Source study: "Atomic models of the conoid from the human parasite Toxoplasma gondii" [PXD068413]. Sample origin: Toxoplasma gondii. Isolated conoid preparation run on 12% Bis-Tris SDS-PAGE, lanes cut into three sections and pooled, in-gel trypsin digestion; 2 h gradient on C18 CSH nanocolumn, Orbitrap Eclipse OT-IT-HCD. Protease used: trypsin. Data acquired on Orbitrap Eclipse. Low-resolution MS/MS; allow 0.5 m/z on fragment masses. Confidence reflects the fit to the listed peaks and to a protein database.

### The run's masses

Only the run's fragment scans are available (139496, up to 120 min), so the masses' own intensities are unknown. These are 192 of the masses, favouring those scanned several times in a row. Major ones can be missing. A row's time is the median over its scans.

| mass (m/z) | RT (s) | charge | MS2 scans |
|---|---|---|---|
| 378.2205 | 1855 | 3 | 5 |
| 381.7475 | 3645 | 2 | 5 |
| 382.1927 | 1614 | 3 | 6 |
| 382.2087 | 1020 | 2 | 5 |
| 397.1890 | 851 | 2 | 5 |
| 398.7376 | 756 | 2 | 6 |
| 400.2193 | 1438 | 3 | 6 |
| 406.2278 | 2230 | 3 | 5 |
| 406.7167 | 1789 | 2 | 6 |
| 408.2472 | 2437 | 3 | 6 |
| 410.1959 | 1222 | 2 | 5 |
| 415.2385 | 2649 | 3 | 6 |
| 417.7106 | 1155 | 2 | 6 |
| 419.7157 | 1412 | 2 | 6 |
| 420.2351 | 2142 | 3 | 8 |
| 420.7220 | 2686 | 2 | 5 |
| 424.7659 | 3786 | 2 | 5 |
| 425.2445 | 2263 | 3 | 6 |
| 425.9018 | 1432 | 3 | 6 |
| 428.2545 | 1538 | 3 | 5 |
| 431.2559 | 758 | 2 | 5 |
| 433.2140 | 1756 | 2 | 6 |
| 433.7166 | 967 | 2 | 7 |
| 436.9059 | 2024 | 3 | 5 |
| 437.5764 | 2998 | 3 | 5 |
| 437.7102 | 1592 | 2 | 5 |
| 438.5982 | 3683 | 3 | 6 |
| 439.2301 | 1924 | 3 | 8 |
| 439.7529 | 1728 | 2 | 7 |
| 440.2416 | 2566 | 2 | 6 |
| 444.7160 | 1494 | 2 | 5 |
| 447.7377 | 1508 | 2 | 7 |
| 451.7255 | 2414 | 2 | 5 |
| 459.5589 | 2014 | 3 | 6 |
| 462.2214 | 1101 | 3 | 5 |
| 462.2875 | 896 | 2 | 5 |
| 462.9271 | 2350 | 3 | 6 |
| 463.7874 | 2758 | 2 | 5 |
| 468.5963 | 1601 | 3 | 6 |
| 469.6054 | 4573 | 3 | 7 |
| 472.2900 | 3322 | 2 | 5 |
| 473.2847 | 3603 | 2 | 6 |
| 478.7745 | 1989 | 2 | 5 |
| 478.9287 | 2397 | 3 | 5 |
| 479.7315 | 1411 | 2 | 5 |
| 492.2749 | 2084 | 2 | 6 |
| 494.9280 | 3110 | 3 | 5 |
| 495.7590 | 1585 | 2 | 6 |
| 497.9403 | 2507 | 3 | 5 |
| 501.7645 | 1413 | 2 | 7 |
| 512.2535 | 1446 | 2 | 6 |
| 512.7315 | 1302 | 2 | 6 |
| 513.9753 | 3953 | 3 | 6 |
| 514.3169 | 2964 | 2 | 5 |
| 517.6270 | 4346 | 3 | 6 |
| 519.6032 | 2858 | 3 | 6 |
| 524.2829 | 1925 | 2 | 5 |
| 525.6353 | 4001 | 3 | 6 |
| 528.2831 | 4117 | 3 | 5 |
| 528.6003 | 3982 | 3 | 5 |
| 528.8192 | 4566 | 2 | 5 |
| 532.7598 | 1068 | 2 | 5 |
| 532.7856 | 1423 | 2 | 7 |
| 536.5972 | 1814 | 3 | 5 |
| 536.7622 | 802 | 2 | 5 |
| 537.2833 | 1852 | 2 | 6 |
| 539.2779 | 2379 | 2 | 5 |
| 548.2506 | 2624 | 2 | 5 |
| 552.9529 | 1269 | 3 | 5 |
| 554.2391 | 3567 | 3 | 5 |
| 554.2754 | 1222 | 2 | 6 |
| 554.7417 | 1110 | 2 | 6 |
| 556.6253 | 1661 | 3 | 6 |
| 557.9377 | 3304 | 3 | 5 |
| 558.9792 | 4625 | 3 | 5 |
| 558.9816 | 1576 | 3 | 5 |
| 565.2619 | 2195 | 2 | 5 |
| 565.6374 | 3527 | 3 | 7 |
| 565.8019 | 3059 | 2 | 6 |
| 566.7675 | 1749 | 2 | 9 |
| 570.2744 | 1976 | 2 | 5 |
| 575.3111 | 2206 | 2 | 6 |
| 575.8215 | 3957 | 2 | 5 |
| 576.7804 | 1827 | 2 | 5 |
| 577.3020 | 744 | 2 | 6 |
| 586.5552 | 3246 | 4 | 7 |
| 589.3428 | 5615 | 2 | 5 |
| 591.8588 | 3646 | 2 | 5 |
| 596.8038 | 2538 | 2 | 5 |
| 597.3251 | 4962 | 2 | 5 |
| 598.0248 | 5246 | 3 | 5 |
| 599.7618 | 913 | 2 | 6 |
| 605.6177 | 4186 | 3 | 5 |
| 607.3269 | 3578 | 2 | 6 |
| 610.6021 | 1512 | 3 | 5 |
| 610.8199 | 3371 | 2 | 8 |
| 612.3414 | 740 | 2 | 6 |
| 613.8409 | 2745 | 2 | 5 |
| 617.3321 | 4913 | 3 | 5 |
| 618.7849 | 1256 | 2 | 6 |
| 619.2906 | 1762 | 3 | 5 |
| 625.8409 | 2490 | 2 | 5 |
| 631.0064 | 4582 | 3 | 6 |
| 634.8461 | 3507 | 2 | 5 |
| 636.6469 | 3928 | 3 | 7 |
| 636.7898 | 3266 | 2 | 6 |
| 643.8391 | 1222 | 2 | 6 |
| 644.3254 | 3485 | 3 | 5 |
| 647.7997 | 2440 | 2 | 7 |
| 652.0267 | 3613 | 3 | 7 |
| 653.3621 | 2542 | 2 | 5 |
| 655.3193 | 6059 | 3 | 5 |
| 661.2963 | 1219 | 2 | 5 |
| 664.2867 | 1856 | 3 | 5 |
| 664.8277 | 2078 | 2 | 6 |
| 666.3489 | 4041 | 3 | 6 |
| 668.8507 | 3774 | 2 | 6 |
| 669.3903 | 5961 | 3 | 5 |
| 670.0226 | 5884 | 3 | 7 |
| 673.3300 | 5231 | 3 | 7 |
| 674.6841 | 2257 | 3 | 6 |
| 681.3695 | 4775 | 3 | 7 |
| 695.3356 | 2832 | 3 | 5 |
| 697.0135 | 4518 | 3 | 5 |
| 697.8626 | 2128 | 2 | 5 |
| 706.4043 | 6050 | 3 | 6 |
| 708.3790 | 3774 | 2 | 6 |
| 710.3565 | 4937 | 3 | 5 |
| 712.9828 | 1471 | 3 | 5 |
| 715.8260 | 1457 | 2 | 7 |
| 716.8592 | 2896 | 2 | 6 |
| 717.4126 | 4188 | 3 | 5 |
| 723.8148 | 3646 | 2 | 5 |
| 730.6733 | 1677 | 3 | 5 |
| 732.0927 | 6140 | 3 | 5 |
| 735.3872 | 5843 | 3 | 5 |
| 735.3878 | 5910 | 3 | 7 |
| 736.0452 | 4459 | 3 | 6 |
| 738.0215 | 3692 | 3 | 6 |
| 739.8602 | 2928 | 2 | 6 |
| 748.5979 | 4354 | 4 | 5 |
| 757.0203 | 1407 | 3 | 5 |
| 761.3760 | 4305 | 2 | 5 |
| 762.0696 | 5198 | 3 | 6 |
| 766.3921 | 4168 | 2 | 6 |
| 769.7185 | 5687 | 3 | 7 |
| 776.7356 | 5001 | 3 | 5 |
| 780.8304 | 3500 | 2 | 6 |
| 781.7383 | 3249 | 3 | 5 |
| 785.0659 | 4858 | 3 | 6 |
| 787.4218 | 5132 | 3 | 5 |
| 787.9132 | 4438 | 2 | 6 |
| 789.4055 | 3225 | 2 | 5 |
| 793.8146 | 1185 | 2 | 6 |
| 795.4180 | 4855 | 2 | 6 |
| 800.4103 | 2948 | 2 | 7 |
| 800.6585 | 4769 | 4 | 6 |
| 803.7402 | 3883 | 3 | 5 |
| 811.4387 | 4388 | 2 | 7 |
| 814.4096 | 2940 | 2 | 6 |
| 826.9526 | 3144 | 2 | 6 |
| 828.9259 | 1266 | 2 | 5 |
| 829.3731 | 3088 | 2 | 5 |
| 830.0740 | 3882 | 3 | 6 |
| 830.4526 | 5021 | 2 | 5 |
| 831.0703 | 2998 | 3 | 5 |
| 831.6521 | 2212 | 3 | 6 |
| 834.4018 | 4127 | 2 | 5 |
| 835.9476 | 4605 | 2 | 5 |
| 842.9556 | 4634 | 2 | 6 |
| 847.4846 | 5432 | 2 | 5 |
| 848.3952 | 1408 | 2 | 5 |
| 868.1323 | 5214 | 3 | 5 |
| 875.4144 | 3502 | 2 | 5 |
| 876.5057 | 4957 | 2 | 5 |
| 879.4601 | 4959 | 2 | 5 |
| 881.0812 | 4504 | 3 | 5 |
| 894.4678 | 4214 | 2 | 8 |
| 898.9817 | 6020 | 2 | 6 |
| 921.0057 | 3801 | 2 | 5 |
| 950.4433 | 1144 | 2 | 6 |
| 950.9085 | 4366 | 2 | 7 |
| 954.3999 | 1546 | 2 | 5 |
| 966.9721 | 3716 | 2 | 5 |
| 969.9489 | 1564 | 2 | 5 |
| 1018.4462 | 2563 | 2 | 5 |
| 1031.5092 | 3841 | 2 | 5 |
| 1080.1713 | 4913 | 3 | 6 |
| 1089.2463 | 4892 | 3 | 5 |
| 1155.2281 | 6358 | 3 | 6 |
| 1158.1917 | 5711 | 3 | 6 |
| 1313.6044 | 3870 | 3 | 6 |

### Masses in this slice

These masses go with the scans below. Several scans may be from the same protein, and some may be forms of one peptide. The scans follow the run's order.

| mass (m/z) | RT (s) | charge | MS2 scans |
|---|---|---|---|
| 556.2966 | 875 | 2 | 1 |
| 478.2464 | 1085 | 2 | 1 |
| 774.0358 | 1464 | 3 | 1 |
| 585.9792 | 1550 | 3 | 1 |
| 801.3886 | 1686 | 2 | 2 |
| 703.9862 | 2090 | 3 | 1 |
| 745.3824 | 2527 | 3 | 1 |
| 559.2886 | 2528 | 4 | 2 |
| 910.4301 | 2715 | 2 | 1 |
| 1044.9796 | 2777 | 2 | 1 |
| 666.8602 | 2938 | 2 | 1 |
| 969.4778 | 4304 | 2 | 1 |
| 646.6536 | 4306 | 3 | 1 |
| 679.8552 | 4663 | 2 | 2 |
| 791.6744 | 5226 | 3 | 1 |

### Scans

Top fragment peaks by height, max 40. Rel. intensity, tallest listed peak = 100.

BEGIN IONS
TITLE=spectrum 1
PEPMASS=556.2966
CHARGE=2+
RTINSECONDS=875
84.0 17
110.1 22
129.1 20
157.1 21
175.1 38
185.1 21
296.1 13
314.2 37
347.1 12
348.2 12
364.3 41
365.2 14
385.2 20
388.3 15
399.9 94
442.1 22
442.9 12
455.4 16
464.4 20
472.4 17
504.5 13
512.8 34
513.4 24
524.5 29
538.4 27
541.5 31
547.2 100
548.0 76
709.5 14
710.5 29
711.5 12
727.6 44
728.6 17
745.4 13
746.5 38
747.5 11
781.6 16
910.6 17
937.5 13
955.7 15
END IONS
Assigned peaks: y1 +R (175.1) | y3 +GR (388.3) | y6 +PLE (727.6) | y6 2+ (364.3) | y7 2+ +A (399.9) | y8 2+ +E (464.4) | y9 2+ +P (512.8) | b2 +SP (185.1) | b3 +E (314.2) | b4 +A (385.2) | b9 (937.5) | y6-H2O (709.5) | y6-NH3 (710.5) | y8-NH3 (910.6) | y8-H2O 2+ (455.4) | b3-H2O (296.1) | a2 (157.1) | y7-NH3 or b8 (781.6) | precursor-H2O 2+ (547.2) | y6-NH3 13C (711.5) | y6 13C (728.6)
Candidate: SPEAPLEGRR
Probability correct: 99%
Source protein: Uncharacterized protein (TGME49_249325, A0A125YK10)

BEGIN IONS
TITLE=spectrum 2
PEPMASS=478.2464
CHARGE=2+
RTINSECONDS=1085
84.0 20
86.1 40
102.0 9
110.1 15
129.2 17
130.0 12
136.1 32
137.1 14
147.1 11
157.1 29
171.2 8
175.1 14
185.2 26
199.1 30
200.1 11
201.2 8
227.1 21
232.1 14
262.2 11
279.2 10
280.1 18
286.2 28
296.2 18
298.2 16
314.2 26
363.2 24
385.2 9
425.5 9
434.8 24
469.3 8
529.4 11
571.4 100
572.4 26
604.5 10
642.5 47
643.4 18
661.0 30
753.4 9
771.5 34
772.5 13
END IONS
Compared with scan 1, this peptide measures about 156.10 Da lighter. The peaks in common include scan 1's b2, b3, b4 and y1. Shifted by that mass, divided by the ion's charge: that scan's y3 to 232.1 (y2 here), y6 to 571.4 (y5 here), y9 2+ to 434.8 (y8 2+ here).
Assigned peaks: y1 +R (175.1) | y2 +G (232.1) | y5 +PLE (571.4) | y6 +A (642.5) | y7 +E (771.5) | y8 2+ +P (434.8) | b2 +SP (185.2) | b3 +E (314.2) | b4 +A (385.2) | b3-H2O (296.2) | a2 (157.1) | a3 (286.2) | y7-H2O or a8 (753.4) | precursor-H2O 2+ (469.3) | imm. L/I (86.1) | y5 13C (572.4) | y6 13C (643.4) | y7 13C (772.5)
Candidate: SPEAPLEGR
Probability correct: 99%
Source protein: Uncharacterized protein (TGME49_249325, A0A125YK10)

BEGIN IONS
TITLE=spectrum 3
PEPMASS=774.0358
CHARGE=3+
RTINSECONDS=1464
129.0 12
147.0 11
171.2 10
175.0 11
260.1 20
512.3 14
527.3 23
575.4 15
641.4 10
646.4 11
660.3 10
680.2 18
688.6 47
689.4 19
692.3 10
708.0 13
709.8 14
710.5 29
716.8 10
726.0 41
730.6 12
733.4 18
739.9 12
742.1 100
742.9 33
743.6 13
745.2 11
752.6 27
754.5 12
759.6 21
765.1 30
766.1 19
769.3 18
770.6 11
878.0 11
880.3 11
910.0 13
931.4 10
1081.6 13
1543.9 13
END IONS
Assigned peaks: y1 +R (175.0) | y5 (527.3) | y9 2+ (512.3) | y13 2+ (688.6) | y15 +PA (1543.9) | y18 2+ +GSA (880.3) | b2 +VC[+57.0215] (260.1) | y6-H2O (646.4)
Candidate: VC[+57.0215]SSQGSAPAPVVGC[+57.0215]QAHPAPSR
Probability correct: 90%
Source protein: PHD-finger domain-containing protein (TGME49_224260, S8EU48)

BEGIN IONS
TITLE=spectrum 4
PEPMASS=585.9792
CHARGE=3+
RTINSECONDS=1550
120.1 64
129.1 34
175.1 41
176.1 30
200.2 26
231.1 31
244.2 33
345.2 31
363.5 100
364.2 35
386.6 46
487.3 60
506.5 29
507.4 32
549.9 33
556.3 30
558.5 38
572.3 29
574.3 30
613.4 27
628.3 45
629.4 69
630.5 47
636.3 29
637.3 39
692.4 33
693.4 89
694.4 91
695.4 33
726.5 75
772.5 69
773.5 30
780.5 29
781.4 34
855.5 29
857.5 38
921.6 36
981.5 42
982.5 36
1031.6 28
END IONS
Assigned peaks: y1 +R (175.1) | y4 +SKP (487.3) | y4 2+ (244.2) | y5 +S (574.3) | y7 +PT (772.5) | y10 2+ +PAA (506.5) | y11 2+ +S (549.9) | y5-H2O (556.3) | y7 13C (773.5)
Candidate: QSLTEVSPAAPTSSKPR
Probability correct: 90%
Source protein: PHD-finger domain-containing protein (TGME49_224260, S8EU48)

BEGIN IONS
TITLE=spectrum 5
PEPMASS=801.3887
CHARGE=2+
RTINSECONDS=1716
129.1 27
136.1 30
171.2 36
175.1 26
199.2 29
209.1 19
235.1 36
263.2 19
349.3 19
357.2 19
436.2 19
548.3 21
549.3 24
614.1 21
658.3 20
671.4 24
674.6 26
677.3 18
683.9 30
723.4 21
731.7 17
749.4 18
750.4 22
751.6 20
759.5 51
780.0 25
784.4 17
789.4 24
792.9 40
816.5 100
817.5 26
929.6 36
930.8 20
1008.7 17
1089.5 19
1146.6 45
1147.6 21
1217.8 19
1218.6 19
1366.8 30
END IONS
Assigned peaks: y1 +R (175.1) | y3 +SS (349.3) | y5 +AQ (548.3) | y7 +PN (759.5) | y8 +G (816.5) | y9 +L (929.6) | y10 +C[+57.0215] (1089.5) | y11 +G (1146.6) | y12 +A (1217.8) | b2 +VV (199.2) | a2 (171.2) | precursor-H2O 2+ (792.9) | y8 13C (817.5) | y9 13C (930.8) | y11 13C (1147.6)
Candidate: VVADAGC[+57.0215]LGPNAQSSR
Probability correct: 99%
Source protein: PHD-finger domain-containing protein (TGME49_224260, S8EU48)

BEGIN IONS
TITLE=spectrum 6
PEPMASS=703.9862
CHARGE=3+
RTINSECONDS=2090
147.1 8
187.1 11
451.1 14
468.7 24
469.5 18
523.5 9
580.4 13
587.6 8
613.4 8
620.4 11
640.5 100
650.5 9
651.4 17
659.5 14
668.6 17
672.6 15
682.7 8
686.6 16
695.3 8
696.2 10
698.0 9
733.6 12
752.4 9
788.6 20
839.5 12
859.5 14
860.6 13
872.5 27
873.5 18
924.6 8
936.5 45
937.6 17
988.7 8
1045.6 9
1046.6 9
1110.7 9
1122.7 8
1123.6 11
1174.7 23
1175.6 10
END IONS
Assigned peaks: y3 +EM[+15.9949]R (451.1) | y4 +E (580.4) | y5 +A (651.4) | y6 +T (752.4) | y7 +S (839.5) | y8 +P (936.5) | y10 +GE (1122.7) | b5 (659.5) | b6 +E (788.6) | b7 +A (859.5) | b8 +E (988.7) | b9 +G (1045.6) | b9 2+ (523.5) | b10 +E (1174.7) | y8 13C (937.6) | b10 13C (1175.6)
Candidate: RLM[+15.9949]LEEAEGEPSTAEEM[+15.9949]R
Probability correct: 99%
Source protein: RNA recognition motif-containing protein (TGME49_208970, A0A125YWZ4)

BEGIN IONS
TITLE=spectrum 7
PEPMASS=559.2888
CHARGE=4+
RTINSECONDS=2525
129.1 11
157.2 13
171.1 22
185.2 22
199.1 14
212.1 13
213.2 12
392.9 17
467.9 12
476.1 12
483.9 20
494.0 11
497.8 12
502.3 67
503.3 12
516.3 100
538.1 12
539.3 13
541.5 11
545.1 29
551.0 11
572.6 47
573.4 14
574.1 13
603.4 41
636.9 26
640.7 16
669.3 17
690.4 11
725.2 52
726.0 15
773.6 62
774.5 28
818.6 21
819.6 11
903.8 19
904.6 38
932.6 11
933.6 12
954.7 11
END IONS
Assigned peaks: y7 2+ (392.9) | y10 2+ +PFD (572.6) | y11 2+ +H (640.7) | y13 2+ +PA (725.2) | y13 3+ (483.9) | y14 2+ +P (773.6) | y14 3+ (516.3) | y15 3+ +S (545.1) | y17 2+ +SS (903.8) | y17 3+ (603.4) | y18 2+ +T (954.7) | y18 3+ (636.9) | y19 3+ +P (669.3) | y1-H2O (157.2) | b3-H2O (212.1)
Candidate: ASAPTSSSPPAHPFDALRPATR
Probability correct: 90%
Source protein: Uncharacterized protein (TGME49_249325, A0A125YK10)

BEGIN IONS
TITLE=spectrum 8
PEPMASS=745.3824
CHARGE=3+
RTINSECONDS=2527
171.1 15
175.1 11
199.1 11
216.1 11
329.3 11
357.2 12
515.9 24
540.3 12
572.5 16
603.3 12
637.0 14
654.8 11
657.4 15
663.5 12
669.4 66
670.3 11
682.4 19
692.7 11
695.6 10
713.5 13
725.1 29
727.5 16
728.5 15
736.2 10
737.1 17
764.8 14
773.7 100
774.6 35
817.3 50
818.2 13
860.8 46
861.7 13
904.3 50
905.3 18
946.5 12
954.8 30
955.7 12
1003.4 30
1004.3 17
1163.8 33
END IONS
The same neutral mass as scan 7, in a different charge state and at about the same time. The peaks in common include scan 7's y10 2+, y13 2+, y14 2+, y17 3+, y18 2+, y18 3+ and y19 3+.
Assigned peaks: y1 +R (175.1) | y6 (713.5) | y6 2+ (357.2) | y10 2+ (572.5) | y13 2+ +PAH (725.1) | y14 2+ +P (773.7) | y15 2+ +S (817.3) | y16 2+ +S (860.8) | y17 2+ +S (904.3) | y17 3+ (603.3) | y18 2+ +T (954.8) | y18 3+ (637.0) | y19 2+ +P (1003.4) | y19 3+ (669.4) | y20 3+ +A (692.7) | y3-H2O (329.3)
Candidate: ASAPTSSSPPAHPFDALRPATR
Probability correct: 98%
Source protein: Uncharacterized protein (TGME49_249325, A0A125YK10)

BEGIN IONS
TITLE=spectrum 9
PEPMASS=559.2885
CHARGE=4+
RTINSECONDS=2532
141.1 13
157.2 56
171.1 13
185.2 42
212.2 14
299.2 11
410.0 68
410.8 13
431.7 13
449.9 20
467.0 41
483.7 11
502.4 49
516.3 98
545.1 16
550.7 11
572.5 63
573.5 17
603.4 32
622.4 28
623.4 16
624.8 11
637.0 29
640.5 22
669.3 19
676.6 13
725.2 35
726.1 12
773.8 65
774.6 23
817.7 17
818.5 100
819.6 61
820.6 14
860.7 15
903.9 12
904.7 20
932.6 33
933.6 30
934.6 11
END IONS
The same neutral mass as scan 8, in a different charge state and at about the same time. Shared peaks include that scan's y10 2+, y13 2+, y14 2+, y16 2+, y17 2+, y17 3+, y18 3+ and y19 3+.
Assigned peaks: y10 2+ (572.5) | y12 2+ +AH (676.6) | y13 2+ +P (725.2) | y13 3+ (483.7) | y14 2+ +P (773.8) | y14 3+ (516.3) | y15 3+ +S (545.1) | y16 2+ +S (860.7) | y17 2+ +S (903.9) | y17 3+ (603.4) | y18 3+ +T (637.0) | y19 3+ +P (669.3) | y1-H2O (157.2) | b2-H2O (141.1) | b3-H2O (212.2) | a4 (299.2)
Candidate: ASAPTSSSPPAHPFDALRPATR
Probability correct: 99%
Source protein: Uncharacterized protein (TGME49_249325, A0A125YK10)

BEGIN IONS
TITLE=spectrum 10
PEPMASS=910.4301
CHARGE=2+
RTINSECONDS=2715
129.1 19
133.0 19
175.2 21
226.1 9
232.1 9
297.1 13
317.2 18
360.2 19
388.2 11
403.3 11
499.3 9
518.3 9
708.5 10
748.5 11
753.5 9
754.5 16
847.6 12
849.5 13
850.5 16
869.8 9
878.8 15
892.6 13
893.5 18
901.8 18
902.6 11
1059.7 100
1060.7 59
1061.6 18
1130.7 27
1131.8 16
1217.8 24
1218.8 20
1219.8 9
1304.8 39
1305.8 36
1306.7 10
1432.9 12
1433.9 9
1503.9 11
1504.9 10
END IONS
Assigned peaks: y1 +R (175.2) | y3 +ID (403.3) | y4 +D (518.3) | y6 +TE (748.5) | y7 +T (849.5) | y9 +PL (1059.7) | y10 +A (1130.7) | y11 +S (1217.8) | y12 +S (1304.8) | y13 +Q (1432.9) | y14 +A (1503.9) | b3 +GVC[+57.0215] (317.2) | b4 +A (388.2) | b5-NH3 (499.3) | a2 (129.1) | precursor-H2O 2+ (901.8) | y9 13C (1060.7) | y10 13C (1131.8) | y11 13C (1218.8) | y12 13C (1305.8) | y13 13C (1433.9) | y14 13C (1504.9)
Candidate: GVC[+57.0215]AQSSAPLTTEDIDR
Probability correct: 99%
Source protein: Methionine aminopeptidase (TGME49_211330, A0A125YJJ1)

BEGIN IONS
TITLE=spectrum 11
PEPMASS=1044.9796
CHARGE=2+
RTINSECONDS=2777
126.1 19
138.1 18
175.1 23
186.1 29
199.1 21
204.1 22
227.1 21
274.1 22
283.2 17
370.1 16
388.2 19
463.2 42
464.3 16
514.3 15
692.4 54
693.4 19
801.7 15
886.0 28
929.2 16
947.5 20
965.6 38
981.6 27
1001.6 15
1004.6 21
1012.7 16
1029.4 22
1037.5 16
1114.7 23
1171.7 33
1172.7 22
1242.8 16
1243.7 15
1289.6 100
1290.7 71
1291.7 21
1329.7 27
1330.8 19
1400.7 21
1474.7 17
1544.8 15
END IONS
Assigned peaks: y1 +R (175.1) | y10 (1114.7) | y11 +G (1171.7) | y12 +A (1242.8) | y13 +S (1329.7) | y14 +A (1400.7) | y16 +GS (1544.8) | y19 2+ +C[+57.0215]PQ (965.6) | a4 (388.2) | y11 13C (1172.7) | y12 13C (1243.7) | y13 13C (1330.8)
Candidate: ASC[+57.0215]PQGSASAGPSSSAFIYSR with an M+1 precursor
Probability correct: 90%
Could also be: LLEEEGQPNLTGDGGDGSSGR with an M+1 precursor, probability 5%
The fragments do not clearly separate these candidates.
Source protein: PHD-finger domain-containing protein (TGME49_224260, S8EU48)

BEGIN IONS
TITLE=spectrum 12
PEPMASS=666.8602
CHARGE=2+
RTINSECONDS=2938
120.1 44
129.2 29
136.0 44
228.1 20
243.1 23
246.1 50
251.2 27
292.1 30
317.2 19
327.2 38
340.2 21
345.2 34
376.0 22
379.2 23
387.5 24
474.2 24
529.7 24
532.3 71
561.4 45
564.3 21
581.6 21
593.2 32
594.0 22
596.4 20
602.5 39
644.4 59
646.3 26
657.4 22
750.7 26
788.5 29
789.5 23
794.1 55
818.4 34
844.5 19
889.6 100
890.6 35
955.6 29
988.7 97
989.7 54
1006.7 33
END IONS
Assigned peaks: y4 (474.2) | y5 +S (561.4) | y7 +NL (788.5) | y8 +T (889.6) | y9 +V (988.7) | b3 +SGT (246.1) | y6-NH3 (657.4) | b3-H2O (228.1) | a4 (317.2) | b4-H2O or y3-H2O (327.2) | b4 or y3 (345.2) | y8 13C (890.6) | y9 13C (989.7)
Candidate: SGTVVTNLSEAVR
Probability correct: 99%
Source protein: L1P family of ribosomal protein (TGME49_252270, S8F7Q1)

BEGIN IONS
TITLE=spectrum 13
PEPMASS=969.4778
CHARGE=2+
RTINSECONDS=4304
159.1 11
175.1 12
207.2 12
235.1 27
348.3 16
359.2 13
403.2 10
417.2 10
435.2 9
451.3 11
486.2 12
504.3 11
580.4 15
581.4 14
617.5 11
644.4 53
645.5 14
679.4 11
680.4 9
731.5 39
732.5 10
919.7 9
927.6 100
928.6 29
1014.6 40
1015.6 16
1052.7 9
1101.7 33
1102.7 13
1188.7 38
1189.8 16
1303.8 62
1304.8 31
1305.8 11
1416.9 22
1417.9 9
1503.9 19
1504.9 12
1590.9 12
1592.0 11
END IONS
Assigned peaks: y1 +R (175.1) | y3 +SP (359.2) | y6 +PST (644.4) | y7 +S (731.5) | y9 +PV (927.6) | y10 +S (1014.6) | y11 +S (1101.7) | y12 +S (1188.7) | y13 +D (1303.8) | y14 +L (1416.9) | y15 +S (1503.9) | y16 +S (1590.9) | b2 +SF (235.1) | b3 +L (348.3) | b4 +S (435.2) | b4-H2O (417.2) | b5-H2O (504.3) | b6-H2O (617.5) | a2 (207.2) | y6 13C (645.5) | y9 13C (928.6) | y10 13C (1015.6) | y11 13C (1102.7) | y12 13C (1189.8) | y13 13C (1304.8) | y14 13C (1417.9) | y15 13C (1504.9) | y16 13C (1592.0)
Candidate: SFLSSLDSSSPVSPSTSPR
Probability correct: 99%
Source protein: Uncharacterized protein (TGME49_249325, A0A125YK10)

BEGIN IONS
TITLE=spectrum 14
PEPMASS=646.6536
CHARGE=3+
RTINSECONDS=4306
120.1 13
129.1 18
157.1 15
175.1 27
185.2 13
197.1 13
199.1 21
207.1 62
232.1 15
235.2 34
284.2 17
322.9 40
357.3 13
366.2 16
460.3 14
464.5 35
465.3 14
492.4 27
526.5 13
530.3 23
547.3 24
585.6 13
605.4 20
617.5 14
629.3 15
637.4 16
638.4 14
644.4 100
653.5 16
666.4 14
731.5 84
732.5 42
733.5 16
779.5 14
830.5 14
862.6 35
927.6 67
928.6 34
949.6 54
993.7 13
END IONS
The same neutral mass as scan 13, at another charge and at about the same time. The peaks in common include scan 13's b2, y1, y6, y7 and y9.
Assigned peaks: y1 +R (175.1) | y4 +TSP (460.3) | y5 +S (547.3) | y6 +P (644.4) | y6 2+ (322.9) | y7 +S (731.5) | y7 2+ (366.2) | y8 +V (830.5) | y9 +P (927.6) | y9 2+ (464.5) | b2 +SF (235.2) | y1-H2O (157.1) | y5-NH3 (530.3) | b6-H2O (617.5) | a2 (207.1) | imm. F (120.1) | y7 13C (732.5) | y9 13C (928.6)
Candidate: SFLSSLDSSSPVSPSTSPR
Probability correct: 90%
Source protein: Uncharacterized protein (TGME49_249325, A0A125YK10)

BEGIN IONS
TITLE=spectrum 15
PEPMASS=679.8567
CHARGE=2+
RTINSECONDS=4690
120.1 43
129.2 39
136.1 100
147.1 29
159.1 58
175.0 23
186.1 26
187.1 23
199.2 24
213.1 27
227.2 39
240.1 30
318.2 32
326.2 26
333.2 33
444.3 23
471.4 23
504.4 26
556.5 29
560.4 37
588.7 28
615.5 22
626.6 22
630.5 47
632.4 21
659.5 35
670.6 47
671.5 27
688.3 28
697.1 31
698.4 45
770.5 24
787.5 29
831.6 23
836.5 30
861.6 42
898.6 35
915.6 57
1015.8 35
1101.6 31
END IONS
Assigned peaks: y1 +K (147.1) | y3 +DA (333.2) | y5 +LN (560.4) | y6 +V (659.5) | y7 +Q (787.5) | y8 +Q (915.6) | y9 +W (1101.6) | b4 (444.3) | y1-H2O (129.2) | y7-NH3 (770.5) | b3-H2O (240.1) | precursor-H2O 2+ (670.6) | imm. W (159.1)
Candidate: GSLWQQVLNDAK
Probability correct: 99%
Source protein: Dynein light intermediate chain (TGME49_247600, S8ERU0)

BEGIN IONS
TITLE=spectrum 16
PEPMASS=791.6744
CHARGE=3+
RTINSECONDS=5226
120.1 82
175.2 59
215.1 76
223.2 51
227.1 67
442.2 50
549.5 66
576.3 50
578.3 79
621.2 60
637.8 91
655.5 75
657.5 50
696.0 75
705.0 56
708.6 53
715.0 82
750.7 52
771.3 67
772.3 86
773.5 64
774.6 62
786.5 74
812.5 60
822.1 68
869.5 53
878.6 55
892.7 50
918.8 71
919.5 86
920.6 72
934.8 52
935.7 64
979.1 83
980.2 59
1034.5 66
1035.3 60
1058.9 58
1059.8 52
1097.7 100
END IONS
Assigned peaks: y1 +R (175.2) | y5 (578.3) | y9 (1034.5) | y13 2+ (771.3) | y15 2+ +DV (878.6) | y16 2+ +I (934.8) | y18 2+ +C[+57.0215]S (1058.9) | y8 or b9 (919.5) | imm. F (120.1)
Candidate: GSIC[+57.0215]SIDVSC[+57.0215]FLDGFHGDC[+57.0215]AR
Probability correct: 90%
Source protein: Methionine aminopeptidase (TGME49_211330, A0A125YJJ1)

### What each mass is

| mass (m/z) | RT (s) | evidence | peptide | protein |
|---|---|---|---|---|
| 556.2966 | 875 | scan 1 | SPEAPLEGRR | Uncharacterized protein (A0A125YK10) |
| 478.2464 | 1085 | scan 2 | SPEAPLEGR | Uncharacterized protein (A0A125YK10) |
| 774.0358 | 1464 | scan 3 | VC[+57.0215]SSQGSAPAPVVGC[+57.0215]QAHPAPSR | PHD-finger domain-containing protein (S8EU48) |
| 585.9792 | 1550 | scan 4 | QSLTEVSPAAPTSSKPR | PHD-finger domain-containing protein (S8EU48) |
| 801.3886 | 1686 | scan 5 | VVADAGC[+57.0215]LGPNAQSSR | PHD-finger domain-containing protein (S8EU48) |
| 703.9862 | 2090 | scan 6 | RLM[+15.9949]LEEAEGEPSTAEEM[+15.9949]R | RNA recognition motif-containing protein (A0A125YWZ4) |
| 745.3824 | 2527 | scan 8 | ASAPTSSSPPAHPFDALRPATR | Uncharacterized protein (A0A125YK10) |
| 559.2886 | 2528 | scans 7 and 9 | ASAPTSSSPPAHPFDALRPATR | Uncharacterized protein (A0A125YK10) |
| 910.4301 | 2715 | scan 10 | GVC[+57.0215]AQSSAPLTTEDIDR | Methionine aminopeptidase (A0A125YJJ1) |
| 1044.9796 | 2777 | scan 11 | ASC[+57.0215]PQGSASAGPSSSAFIYSR with an M+1 precursor | PHD-finger domain-containing protein (S8EU48) |
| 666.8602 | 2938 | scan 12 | SGTVVTNLSEAVR | L1P family of ribosomal protein (S8F7Q1) |
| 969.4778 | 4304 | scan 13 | SFLSSLDSSSPVSPSTSPR | Uncharacterized protein (A0A125YK10) |
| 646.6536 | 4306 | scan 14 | SFLSSLDSSSPVSPSTSPR | Uncharacterized protein (A0A125YK10) |
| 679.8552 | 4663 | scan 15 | GSLWQQVLNDAK | Dynein light intermediate chain (S8ERU0) |
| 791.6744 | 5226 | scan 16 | GSIC[+57.0215]SIDVSC[+57.0215]FLDGFHGDC[+57.0215]AR | Methionine aminopeptidase (A0A125YJJ1) |

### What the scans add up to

- Scans 1, 2, 7, 8, 9, 13 and 14: 4 peptides of Uncharacterized protein (TGME49_249325, A0A125YK10). These scans cover residues 34-55 and 102-130 of its 165 residues.
- Scans 3, 4, 5 and 11: 4 peptides of PHD-finger domain-containing protein (TGME49_224260, S8EU48). These scans cover residues 283-305, 1162-1178, 2709-2724 and 4572-4592 of its 5657 residues.
- Scans 10 and 16: 2 peptides of Methionine aminopeptidase (TGME49_211330, A0A125YJJ1). These scans cover residues 458-474 and 520-540 of its 697 residues.